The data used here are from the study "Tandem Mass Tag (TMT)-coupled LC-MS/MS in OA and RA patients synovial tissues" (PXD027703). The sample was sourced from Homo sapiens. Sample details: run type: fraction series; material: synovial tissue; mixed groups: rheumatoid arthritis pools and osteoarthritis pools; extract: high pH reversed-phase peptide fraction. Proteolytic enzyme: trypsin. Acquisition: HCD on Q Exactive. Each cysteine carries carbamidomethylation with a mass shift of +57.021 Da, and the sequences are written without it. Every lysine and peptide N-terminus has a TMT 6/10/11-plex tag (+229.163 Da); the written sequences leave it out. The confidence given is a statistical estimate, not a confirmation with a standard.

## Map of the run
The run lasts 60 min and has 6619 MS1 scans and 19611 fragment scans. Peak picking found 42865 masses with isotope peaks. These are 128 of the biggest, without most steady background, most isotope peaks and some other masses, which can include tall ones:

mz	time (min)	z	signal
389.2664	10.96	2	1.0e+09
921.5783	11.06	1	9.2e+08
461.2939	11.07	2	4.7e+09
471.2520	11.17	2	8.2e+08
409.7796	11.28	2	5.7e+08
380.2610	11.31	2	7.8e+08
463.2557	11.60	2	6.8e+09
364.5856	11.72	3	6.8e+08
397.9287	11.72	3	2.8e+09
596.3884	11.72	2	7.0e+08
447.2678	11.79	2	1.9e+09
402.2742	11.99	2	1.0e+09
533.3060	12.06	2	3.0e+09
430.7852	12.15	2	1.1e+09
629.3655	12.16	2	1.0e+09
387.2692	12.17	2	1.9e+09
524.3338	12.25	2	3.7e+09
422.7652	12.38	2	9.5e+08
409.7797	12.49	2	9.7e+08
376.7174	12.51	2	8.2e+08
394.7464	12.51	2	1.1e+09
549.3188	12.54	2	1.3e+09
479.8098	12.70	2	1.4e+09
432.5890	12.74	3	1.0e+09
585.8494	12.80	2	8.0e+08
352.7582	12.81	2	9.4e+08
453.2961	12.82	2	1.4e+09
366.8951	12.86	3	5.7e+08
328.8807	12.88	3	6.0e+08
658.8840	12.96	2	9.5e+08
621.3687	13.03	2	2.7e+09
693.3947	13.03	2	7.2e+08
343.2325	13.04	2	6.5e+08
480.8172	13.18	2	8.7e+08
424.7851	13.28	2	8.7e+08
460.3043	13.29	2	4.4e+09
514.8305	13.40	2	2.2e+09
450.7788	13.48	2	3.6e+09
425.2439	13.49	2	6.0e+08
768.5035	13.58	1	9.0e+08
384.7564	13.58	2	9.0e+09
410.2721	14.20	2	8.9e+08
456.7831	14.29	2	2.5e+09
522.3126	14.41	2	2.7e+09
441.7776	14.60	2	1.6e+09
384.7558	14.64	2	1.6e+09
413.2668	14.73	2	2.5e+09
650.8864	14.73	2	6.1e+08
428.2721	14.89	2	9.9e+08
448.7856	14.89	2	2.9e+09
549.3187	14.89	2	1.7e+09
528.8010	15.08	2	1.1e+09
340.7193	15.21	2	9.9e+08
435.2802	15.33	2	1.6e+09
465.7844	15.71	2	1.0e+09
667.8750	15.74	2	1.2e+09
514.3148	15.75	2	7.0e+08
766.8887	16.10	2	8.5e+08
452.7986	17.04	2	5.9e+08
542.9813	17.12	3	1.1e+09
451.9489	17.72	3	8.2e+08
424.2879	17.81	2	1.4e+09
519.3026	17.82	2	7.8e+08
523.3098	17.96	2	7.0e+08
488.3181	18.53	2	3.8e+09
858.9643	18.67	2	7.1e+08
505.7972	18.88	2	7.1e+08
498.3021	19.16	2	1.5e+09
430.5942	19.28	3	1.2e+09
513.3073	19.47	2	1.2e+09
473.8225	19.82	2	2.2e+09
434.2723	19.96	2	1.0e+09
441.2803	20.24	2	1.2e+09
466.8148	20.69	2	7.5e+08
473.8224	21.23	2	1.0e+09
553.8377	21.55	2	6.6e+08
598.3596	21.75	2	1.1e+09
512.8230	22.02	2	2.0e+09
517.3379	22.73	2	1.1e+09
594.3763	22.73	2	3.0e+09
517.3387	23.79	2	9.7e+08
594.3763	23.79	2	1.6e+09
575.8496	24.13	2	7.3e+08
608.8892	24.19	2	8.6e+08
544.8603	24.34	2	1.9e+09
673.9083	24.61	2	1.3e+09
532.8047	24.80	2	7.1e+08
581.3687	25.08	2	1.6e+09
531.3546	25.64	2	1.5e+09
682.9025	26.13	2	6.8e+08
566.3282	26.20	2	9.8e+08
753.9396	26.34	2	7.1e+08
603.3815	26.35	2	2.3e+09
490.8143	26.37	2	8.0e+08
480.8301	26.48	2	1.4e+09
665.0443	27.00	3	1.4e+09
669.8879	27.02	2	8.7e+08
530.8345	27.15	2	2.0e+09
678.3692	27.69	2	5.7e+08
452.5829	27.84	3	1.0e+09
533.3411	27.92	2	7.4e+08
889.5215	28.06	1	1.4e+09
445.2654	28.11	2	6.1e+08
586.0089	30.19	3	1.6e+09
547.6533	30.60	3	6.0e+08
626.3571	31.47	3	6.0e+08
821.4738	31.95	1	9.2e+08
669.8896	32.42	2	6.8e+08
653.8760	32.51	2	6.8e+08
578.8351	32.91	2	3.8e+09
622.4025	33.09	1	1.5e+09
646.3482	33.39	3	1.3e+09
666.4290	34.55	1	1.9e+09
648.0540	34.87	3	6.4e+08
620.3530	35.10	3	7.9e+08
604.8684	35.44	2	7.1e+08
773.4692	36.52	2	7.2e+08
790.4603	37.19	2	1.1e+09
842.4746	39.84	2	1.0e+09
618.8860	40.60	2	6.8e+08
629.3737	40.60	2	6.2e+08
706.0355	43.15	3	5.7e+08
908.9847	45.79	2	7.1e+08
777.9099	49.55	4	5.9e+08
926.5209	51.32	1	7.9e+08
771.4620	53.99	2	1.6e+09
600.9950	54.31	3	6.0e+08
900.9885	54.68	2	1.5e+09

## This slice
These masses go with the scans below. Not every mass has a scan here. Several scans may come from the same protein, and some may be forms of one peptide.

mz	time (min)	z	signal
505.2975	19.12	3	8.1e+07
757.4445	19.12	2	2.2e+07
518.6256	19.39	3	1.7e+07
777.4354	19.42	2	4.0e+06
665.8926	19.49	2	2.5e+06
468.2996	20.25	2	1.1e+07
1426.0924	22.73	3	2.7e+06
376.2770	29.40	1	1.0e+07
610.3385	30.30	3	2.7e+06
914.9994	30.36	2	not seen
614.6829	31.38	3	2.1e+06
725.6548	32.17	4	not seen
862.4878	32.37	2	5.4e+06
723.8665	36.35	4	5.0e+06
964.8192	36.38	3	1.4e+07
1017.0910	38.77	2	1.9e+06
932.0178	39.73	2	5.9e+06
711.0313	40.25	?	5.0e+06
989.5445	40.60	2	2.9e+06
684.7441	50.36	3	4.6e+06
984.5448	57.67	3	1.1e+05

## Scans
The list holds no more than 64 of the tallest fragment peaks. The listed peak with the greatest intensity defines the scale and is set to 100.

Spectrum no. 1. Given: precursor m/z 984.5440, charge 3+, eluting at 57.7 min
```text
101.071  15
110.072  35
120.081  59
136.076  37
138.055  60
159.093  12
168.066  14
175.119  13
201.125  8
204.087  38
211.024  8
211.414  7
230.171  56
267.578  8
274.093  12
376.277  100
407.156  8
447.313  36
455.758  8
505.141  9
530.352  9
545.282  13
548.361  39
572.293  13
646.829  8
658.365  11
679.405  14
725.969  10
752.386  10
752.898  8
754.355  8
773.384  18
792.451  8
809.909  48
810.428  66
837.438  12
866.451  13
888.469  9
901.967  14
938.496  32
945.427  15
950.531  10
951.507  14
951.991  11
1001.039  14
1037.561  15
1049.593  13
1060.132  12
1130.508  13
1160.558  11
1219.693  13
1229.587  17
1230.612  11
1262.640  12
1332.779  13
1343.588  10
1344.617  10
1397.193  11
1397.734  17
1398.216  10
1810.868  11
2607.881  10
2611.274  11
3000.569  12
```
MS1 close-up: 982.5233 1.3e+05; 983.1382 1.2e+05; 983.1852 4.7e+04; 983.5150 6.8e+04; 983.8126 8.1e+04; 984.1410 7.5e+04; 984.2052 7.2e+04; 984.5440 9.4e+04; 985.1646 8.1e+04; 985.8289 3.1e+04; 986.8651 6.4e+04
Top hit: EDEDDKTVLDLAVVLFETATLR with an M+1 precursor, probability 90%
Ions assigned:
175.119,y1
837.438,y7
950.531,y8
1049.593,y9
1219.693,y11
1332.779,y12
752.386,b9^2
809.909,b10^2
866.451,b11^2
901.967,b12^2
951.507,b13^2
1001.039,b14^2
120.081,Imm-F
230.171,intact tag

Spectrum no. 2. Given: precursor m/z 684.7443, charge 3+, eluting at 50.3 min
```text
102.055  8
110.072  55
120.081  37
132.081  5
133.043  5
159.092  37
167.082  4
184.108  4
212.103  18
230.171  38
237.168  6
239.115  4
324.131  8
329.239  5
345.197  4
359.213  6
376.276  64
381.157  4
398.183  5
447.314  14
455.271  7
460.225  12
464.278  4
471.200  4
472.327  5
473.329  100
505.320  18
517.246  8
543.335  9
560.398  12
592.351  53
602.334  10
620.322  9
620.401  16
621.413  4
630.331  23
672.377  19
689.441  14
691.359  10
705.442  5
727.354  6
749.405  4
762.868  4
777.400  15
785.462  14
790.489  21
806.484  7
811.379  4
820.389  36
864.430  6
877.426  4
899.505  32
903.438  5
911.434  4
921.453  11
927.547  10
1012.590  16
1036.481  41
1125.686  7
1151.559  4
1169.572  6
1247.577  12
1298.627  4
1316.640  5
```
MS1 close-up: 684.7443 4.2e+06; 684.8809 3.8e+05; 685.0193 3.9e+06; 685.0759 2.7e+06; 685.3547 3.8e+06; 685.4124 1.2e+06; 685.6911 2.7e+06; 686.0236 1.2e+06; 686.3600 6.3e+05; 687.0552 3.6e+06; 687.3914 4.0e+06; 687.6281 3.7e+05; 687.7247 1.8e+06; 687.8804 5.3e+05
Top hit: VVDELNLLHTELAK, probability 99%
Ions assigned:
376.276,y1
447.314,y2
560.398,y3
689.441,y4
790.489,y5
927.547,y6
464.278,y6^2
329.239,b1
543.335,b3
672.377,b4
785.462,b5
899.505,b6
1012.590,b7
455.271,y6-H2O^2
102.055,Imm-E
110.072,Imm-H
230.171,intact tag

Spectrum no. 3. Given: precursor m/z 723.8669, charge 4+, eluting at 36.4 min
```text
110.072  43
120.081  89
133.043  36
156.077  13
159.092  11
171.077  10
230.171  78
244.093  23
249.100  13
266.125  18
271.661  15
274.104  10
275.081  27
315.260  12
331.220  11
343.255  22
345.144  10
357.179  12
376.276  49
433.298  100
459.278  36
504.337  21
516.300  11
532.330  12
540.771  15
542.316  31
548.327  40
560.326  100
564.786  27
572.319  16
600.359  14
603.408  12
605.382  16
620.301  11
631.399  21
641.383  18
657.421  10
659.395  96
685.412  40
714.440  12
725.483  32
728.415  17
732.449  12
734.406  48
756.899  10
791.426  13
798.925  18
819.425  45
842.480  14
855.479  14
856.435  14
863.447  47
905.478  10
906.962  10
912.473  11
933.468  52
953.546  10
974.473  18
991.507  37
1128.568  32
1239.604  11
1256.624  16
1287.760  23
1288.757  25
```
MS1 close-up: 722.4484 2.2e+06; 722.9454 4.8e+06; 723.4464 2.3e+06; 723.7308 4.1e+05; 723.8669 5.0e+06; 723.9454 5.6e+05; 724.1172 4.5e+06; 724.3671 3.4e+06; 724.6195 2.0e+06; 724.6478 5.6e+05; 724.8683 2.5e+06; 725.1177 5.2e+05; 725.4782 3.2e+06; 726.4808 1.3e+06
Top hit: TQTVCNFTDGALVQHQEWDGK, probability 99%
Ions assigned:
376.276,y1
433.298,y2
548.327,y3
734.406,y4
863.447,y5
991.507,y6
1128.568,y7
564.786,y7^2
1256.624,y8
798.925,y12^2
856.435,y13^2
906.962,y14^2
331.220,b1
459.278,b2
560.326,b3
659.395,b4
819.425,b5
933.468,b6
974.473,y6-NH3
1239.604,y8-NH3
620.301,y8-NH3^2
542.316,b3-H2O
641.383,b4-H2O
532.330,a3
631.399,a4
791.426,a5
905.478,a6
244.093,internal DGA
266.125,internal QH
274.104,internal TDG
275.081,internal CN
345.144,internal TDGA
357.179,internal DGAL
110.072,Imm-H
120.081,Imm-F
133.043,Imm-C(cam)
159.092,Imm-W
230.171,intact tag
Another precursor seems to contribute: LQELEGAVK [z=2] - b3 600.359, y4 603.408, y5 732.449, b5 842.480

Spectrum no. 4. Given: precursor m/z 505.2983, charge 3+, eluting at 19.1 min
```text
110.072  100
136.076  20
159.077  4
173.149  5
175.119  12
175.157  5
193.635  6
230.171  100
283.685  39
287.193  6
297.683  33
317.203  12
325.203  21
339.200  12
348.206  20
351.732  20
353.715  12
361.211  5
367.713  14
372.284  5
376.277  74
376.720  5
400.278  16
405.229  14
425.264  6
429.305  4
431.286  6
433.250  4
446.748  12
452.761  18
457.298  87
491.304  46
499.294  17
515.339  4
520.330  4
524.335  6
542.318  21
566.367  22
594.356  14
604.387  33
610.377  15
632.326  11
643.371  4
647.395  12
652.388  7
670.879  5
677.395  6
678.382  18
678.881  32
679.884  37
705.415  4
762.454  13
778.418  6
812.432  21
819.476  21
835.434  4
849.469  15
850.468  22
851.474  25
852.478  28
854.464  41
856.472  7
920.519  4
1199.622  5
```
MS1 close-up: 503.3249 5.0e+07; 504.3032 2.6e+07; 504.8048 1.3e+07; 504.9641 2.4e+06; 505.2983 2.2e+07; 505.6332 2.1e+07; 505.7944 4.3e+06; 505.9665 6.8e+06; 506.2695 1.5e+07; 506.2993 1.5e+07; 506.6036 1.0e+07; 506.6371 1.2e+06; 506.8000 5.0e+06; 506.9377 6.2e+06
Top hit: GLGHTGGTLDK, probability 99%
Ions assigned:
376.277,y1
491.304,y2
604.387,y3
762.454,y5
819.476,y6
920.519,y7
287.193,b1
400.278,b2
457.298,b3
594.356,b4
297.683,b4^2
348.206,b5^2
376.720,b6^2
405.229,b7^2
677.395,b5-H2O
339.200,b5-H2O^2
367.713,b6-H2O^2
446.748,b8-H2O^2
372.284,a2
429.305,a3
566.367,a4
499.294,parent-H2O^3
159.077,internal TG
110.072,Imm-H
230.171,intact tag

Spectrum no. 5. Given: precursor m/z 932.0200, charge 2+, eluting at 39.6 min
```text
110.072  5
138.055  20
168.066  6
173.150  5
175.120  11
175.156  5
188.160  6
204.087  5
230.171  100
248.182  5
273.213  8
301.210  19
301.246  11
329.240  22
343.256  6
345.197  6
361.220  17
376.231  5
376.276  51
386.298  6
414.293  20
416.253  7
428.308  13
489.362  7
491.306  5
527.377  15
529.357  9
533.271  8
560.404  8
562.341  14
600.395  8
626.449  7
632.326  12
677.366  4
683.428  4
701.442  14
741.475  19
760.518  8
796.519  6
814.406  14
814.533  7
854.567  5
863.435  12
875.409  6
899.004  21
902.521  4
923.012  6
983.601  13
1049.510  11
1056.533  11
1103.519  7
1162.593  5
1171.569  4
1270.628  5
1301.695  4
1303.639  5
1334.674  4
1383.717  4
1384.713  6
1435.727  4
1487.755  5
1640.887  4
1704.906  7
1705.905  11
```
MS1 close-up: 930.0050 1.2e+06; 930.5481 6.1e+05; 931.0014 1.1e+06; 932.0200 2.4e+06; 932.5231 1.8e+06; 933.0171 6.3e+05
Top hit: VVTATLWGEDADK, probability 99%
Ions assigned:
376.276,y1
491.306,y2
562.341,y3
677.366,y4
863.435,y6
1049.510,y7
1162.593,y8
632.326,y9^2
1334.674,y10
1435.727,y11
329.240,b1
428.308,b2
529.357,b3
600.395,b4
701.442,b5
814.533,b6
1301.695,b10
1487.755,b12
683.428,b5-H2O
796.519,b6-H2O
301.246,a1
923.012,parent-H2O^2
230.171,intact tag
Another precursor seems to contribute: AILVDLEPGTM(+15.99)DSVR [z=2] - y1 175.120, y3 361.220, b2 414.293, b3 527.377, b4 626.449, b5 741.475, b7 983.601

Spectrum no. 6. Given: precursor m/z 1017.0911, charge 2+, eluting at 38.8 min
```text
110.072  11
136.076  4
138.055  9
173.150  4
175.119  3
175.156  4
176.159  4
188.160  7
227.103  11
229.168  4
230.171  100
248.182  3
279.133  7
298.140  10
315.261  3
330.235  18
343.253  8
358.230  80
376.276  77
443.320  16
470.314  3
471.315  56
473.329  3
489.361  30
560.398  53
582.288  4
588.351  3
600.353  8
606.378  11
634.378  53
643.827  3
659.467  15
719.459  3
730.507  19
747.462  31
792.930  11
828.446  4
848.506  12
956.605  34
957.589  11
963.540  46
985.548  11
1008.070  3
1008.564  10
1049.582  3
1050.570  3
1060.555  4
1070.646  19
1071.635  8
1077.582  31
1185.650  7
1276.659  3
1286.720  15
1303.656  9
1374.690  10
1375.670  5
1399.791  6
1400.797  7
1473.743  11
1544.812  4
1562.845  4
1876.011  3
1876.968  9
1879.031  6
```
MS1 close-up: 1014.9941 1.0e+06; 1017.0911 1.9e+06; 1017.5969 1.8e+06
Top hit: QIYLTDNPEAVAIK, probability 99%
Ions assigned:
376.276,y1
489.361,y2
560.398,y3
659.467,y4
730.507,y5
956.605,y7
1070.646,y8
1286.720,y10
1399.791,y11
1562.845,y12
358.230,b1
471.315,b2
634.378,b3
747.462,b4
848.506,b5
963.540,b6
1077.582,b7
1303.656,b9
1544.812,b12
1060.555,b7-NH3
330.235,a1
443.320,a2
606.378,a3
1049.582,a7
1008.070,parent-H2O^2
1008.564,parent-NH3^2
227.103,internal PE
298.140,internal PEA
136.076,Imm-Y
230.171,intact tag
1400.797,y11 M+1

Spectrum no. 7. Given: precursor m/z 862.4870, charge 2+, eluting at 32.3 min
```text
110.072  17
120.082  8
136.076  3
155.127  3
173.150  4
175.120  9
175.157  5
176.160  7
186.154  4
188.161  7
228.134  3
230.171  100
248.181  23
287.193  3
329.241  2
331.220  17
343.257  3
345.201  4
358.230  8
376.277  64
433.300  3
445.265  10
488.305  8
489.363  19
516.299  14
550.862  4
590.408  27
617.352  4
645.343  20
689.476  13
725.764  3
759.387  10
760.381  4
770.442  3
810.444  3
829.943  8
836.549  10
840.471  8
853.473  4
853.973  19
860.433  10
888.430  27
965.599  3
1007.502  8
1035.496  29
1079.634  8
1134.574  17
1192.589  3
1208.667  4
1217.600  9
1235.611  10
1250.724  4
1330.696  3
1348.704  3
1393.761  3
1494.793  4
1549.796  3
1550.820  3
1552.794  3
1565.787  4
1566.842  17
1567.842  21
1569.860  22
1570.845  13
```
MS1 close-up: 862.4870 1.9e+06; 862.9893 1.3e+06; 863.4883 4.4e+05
Top hit: TNAENEFVTIK, probability 99%
Ions assigned:
376.277,y1
489.363,y2
590.408,y3
689.476,y4
836.549,y5
965.599,y6
1079.634,y7
1208.667,y8
1393.761,y10
331.220,b1
445.265,b2
516.299,b3
645.343,b4
759.387,b5
888.430,b6
1035.496,b7
1134.574,b8
1235.611,b9
1348.704,b10
1217.600,b9-H2O
1330.696,b10-H2O
488.305,a3
617.352,a4
860.433,a6
1007.502,a7
853.473,parent-H2O^2
853.973,parent-NH3^2
120.082,Imm-F
230.171,intact tag

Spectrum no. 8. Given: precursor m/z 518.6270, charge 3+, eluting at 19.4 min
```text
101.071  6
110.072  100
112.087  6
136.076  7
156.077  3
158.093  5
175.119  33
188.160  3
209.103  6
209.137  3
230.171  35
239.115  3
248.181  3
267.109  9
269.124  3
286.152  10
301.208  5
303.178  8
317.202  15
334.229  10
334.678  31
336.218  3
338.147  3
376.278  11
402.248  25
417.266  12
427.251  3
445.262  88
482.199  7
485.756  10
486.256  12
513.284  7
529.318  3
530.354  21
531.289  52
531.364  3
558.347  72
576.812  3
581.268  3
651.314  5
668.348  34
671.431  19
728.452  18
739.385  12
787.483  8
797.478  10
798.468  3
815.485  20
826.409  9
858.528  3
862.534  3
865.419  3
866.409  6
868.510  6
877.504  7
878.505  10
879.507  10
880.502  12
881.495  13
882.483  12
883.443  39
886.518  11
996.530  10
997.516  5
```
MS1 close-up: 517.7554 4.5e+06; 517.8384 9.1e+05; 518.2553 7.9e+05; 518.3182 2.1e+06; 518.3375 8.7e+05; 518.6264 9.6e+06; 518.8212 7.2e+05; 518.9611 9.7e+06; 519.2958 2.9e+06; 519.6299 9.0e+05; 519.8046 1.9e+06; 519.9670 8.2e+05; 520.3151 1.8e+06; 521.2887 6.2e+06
Top hit: SQLLGSAHEVQR, probability 99%
Ions assigned:
175.119,y1
303.178,y2
402.248,y3
531.289,y4
668.348,y5
334.678,y5^2
739.385,y6
883.443,y8
996.530,y9
317.202,b1
445.262,b2
558.347,b3
671.431,b4
728.452,b5
815.485,b6
886.518,b7
576.812,b9^2
158.093,y1-NH3
286.152,y2-NH3
513.284,y4-H2O
866.409,y8-NH3
427.251,b2-H2O
797.478,b6-H2O
868.510,b7-H2O
417.266,a2
530.354,a3
858.528,a7
209.103,internal AH
239.115,internal HE-CO
267.109,internal HE
338.147,internal AHE
101.071,Imm-Q
110.072,Imm-H
112.087,Imm-R-NH3
230.171,intact tag

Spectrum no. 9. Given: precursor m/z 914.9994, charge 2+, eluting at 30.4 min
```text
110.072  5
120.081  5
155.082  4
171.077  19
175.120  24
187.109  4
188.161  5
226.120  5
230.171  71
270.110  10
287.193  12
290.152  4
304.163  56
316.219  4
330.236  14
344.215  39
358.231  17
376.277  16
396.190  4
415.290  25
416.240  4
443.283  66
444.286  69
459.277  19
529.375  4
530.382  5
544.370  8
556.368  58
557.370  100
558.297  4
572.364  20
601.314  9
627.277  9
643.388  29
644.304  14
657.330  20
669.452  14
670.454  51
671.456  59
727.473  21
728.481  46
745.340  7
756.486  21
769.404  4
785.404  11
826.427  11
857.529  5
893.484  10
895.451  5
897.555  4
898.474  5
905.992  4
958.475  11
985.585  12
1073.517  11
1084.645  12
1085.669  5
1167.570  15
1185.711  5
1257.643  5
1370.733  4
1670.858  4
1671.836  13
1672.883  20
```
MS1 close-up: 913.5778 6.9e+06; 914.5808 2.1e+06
Top hit: GATLALTQVTPQDER, probability 90%
Ions assigned:
175.120,y1
304.163,y2
644.304,y5
745.340,y6
1073.517,y9
1257.643,y11
1370.733,y12
287.193,b1
358.231,b2
459.277,b3
572.364,b4
643.388,b5
756.486,b6
857.529,b7
985.585,b8
1084.645,b9
1185.711,b10
627.277,y5-NH3
330.236,a2
544.370,a4
905.992,parent-H2O^2
230.171,intact tag

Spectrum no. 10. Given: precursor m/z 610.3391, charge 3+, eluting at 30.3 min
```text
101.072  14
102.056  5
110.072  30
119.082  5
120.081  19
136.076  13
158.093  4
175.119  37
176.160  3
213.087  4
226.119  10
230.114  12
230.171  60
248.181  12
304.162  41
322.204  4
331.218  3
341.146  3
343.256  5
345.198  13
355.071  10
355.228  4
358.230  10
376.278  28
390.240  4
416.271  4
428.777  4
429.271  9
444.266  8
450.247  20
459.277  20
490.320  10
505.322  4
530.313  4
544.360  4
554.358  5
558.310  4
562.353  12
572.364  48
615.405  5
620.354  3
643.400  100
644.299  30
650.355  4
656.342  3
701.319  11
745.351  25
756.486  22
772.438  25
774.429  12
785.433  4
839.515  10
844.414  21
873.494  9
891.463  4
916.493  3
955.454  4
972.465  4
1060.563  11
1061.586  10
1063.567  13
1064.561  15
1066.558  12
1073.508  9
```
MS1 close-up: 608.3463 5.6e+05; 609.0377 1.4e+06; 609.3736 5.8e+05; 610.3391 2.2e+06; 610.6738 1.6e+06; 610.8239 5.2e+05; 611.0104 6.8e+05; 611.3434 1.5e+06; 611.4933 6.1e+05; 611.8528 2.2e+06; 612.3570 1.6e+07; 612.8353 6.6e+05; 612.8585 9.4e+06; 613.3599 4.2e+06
The same neutral mass as scan 9, at another charge and at about the same time. Shared peaks include that scan's b4, b5, b6, y1, y2, y5, y6 and y9.
Top hit: GATLALTQVTPQDER, probability 99%
Ions assigned:
175.119,y1
304.162,y2
644.299,y5
745.351,y6
844.414,y7
972.465,y8
1073.508,y9
358.230,b2
459.277,b3
572.364,b4
643.400,b5
756.486,b6
158.093,y1-NH3
955.454,y8-NH3
554.358,b4-H2O
839.515,b7-H2O
615.405,a5
226.119,internal PQ
230.114,internal TQ
341.146,internal PQD
101.072,Imm-Q
102.056,Imm-E
230.171,intact tag

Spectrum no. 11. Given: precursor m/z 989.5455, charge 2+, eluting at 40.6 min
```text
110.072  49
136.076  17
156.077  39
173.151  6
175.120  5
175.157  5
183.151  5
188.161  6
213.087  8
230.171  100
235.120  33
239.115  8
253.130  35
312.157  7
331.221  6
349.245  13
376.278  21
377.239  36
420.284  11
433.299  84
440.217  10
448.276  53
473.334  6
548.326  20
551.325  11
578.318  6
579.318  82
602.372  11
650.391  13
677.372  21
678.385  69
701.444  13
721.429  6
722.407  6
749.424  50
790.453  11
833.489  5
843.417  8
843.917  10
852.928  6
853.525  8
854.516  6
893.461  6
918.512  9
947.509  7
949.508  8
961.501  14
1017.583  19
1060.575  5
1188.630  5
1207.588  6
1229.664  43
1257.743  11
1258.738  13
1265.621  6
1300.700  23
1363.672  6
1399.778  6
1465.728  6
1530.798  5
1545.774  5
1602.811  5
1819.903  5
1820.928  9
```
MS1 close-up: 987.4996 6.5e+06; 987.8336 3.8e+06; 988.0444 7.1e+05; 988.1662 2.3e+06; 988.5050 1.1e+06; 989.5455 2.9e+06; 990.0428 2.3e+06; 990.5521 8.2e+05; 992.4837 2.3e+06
Top hit: FAMVAPDVQIEDGK, probability 99%
Ions assigned:
376.278,y1
433.299,y2
548.326,y3
677.372,y4
790.453,y5
918.512,y6
1017.583,y7
1229.664,y9
1300.700,y10
1399.778,y11
1530.798,y12
377.239,b1
448.276,b2
579.318,b3
678.385,b4
749.424,b5
961.501,b7
1060.575,b8
1188.630,b9
1545.774,b12
1602.811,b13
349.245,a1
420.284,a2
551.325,a3
650.391,a4
721.429,a5
213.087,internal PD
312.157,internal PDV
440.217,internal PDVQ
230.171,intact tag

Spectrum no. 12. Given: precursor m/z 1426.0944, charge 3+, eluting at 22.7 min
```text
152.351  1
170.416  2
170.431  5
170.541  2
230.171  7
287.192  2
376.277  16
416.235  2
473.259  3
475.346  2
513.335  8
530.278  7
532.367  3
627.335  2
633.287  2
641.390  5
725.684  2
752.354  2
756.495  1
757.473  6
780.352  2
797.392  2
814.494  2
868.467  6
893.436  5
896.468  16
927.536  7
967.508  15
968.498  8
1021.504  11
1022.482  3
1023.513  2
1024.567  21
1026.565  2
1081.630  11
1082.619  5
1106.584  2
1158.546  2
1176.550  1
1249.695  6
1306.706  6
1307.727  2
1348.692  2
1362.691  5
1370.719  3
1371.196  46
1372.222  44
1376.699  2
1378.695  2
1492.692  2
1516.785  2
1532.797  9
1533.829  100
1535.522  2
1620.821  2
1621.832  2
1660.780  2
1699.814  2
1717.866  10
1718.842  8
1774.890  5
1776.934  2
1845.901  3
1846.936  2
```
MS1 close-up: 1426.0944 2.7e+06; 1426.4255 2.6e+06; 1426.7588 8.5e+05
Top hit: unidentified

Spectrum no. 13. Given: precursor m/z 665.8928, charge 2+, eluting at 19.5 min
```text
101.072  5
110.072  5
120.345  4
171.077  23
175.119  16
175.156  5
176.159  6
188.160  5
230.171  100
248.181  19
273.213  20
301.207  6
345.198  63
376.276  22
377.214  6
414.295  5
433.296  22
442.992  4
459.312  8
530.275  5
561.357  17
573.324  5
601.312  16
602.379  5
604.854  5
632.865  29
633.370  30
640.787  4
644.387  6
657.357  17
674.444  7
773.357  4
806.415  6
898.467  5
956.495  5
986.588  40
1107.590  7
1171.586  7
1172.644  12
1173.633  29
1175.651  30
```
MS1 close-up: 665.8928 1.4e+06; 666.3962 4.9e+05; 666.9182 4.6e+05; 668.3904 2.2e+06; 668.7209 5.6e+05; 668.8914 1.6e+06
Top hit: DPTNLQGK, probability 40%; else DPTNIQGK, probability 40%
The I/L forms fit the peaks equally well.
Ions assigned, assuming the first:
376.276,y1
433.296,y2
561.357,y3
674.444,y4
986.588,y7
345.198,b1
101.072,Imm-Q
230.171,intact tag

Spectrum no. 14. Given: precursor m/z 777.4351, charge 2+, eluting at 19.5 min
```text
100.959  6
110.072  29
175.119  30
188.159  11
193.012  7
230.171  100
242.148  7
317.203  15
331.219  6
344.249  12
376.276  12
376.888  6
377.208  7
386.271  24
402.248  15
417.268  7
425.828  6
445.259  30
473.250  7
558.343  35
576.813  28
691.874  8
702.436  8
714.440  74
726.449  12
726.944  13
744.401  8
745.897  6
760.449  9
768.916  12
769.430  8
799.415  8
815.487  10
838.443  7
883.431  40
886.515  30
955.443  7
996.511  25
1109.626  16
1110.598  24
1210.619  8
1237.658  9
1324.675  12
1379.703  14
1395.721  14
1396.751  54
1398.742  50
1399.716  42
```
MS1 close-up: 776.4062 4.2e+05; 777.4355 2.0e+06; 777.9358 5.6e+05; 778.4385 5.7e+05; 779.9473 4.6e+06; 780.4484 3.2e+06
The same neutral mass as scan 8, in a different charge state and at about the same time. Recurring here: scan 8's b3, b6, b7, b9^2, y1, y3, y8 and y9.
Top hit: SQLLGSAHEVQR, probability 99%
Ions assigned:
175.119,y1
402.248,y3
883.431,y8
996.511,y9
1109.626,y10
1237.658,y11
317.203,b1
445.259,b2
558.343,b3
815.487,b6
886.515,b7
576.813,b9^2
417.268,a2
768.916,parent-NH3^2
110.072,Imm-H
230.171,intact tag

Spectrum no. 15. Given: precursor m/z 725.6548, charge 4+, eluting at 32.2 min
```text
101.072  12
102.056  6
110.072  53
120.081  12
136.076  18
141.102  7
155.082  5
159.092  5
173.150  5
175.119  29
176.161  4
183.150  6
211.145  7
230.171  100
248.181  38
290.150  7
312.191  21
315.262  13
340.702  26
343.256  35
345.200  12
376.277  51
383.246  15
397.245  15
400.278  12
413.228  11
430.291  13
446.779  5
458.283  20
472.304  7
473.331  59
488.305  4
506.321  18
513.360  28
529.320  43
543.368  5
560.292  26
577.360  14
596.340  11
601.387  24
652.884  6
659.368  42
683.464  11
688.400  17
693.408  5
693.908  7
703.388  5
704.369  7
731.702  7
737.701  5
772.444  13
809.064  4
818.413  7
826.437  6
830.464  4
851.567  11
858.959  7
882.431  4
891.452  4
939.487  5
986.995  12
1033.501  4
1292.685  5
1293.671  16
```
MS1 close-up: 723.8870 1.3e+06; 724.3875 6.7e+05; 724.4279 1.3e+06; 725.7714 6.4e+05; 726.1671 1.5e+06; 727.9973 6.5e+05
Top hit: RSPEAPQPVIAM(+15.99)EEPAVPAPLPK with an M+1 precursor, probability 65%
Ions assigned:
376.277,y1
473.331,y2
683.464,y4
851.567,y6
596.340,b9^2
652.884,b10^2
688.400,b11^2
826.437,b13^2
939.487,b15^2
101.072,Imm-Q
102.056,Imm-E
230.171,intact tag

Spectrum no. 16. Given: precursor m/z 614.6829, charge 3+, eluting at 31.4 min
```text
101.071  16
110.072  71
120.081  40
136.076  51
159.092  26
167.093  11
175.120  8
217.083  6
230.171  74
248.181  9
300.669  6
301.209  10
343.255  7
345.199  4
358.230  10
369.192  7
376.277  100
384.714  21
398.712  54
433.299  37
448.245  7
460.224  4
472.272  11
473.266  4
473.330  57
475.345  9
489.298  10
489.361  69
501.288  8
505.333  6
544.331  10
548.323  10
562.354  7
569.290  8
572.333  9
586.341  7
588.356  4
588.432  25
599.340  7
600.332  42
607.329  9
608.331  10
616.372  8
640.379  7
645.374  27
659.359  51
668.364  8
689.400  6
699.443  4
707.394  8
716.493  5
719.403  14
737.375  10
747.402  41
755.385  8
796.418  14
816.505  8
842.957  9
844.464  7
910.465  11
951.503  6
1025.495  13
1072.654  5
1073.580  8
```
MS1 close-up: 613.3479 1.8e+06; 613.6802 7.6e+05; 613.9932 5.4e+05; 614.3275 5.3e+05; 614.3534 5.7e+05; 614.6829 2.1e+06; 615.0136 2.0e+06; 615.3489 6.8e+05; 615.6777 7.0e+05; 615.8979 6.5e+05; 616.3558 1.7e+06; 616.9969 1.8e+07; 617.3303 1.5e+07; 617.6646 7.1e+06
Top hit: QNQFYDTQVIK, probability 90%
Ions assigned:
376.277,y1
489.361,y2
588.432,y3
716.493,y4
548.323,y7^2
358.230,b1
472.272,b2
600.332,b3
747.402,b4
910.465,b5
1025.495,b6
572.333,a3
719.403,a4
101.071,Imm-Q
120.081,Imm-F
136.076,Imm-Y
230.171,intact tag

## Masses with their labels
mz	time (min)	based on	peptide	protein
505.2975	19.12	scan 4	GLGHTGGTLDK	TYMP
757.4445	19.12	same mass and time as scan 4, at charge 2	GLGHTGGTLDK	TYMP
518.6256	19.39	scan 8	SQLLGSAHEVQR	SPTAN1
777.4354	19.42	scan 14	SQLLGSAHEVQR	SPTAN1
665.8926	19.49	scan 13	DPTNLQGK (only a guess)	SPTAN1 (or a close relative), if the peptide is right
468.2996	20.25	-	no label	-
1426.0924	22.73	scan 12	no label	-
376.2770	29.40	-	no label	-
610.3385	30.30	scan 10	GATLALTQVTPQDER	MCAM
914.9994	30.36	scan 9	GATLALTQVTPQDER	MCAM
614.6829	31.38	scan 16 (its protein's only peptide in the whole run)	QNQFYDTQVIK	HNRNPUL1 (rests on one peptide)
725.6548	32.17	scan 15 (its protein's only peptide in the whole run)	RSPEAPQPVIAM(+15.99)EEPAVPAPLPK with an M+1 precursor (uncertain)	HCLS1, if the peptide is right (rests on one peptide)
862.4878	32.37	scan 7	TNAENEFVTIK	KRT1 (or a close relative), a contaminant
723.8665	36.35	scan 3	TQTVCNFTDGALVQHQEWDGK	FABP5 (or a close relative)
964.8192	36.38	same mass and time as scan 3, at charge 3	TQTVCNFTDGALVQHQEWDGK	FABP5 (or a close relative)
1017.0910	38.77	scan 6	QIYLTDNPEAVAIK	APPL2
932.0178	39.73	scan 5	VVTATLWGEDADK	RPA1
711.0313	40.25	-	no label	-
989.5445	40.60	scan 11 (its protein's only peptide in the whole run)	FAMVAPDVQIEDGK	UBA2 (rests on one peptide)
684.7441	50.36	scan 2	VVDELNLLHTELAK	APPL2
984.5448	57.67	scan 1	EDEDDKTVLDLAVVLFETATLR with an M+1 precursor	HSP90B1

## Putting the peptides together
- Scans 2 and 6: 2 peptides of DCC-interacting protein 13-beta (APPL2, Q8NEU8). These scans cover residues 92-105 and 376-389 of its 664 residues.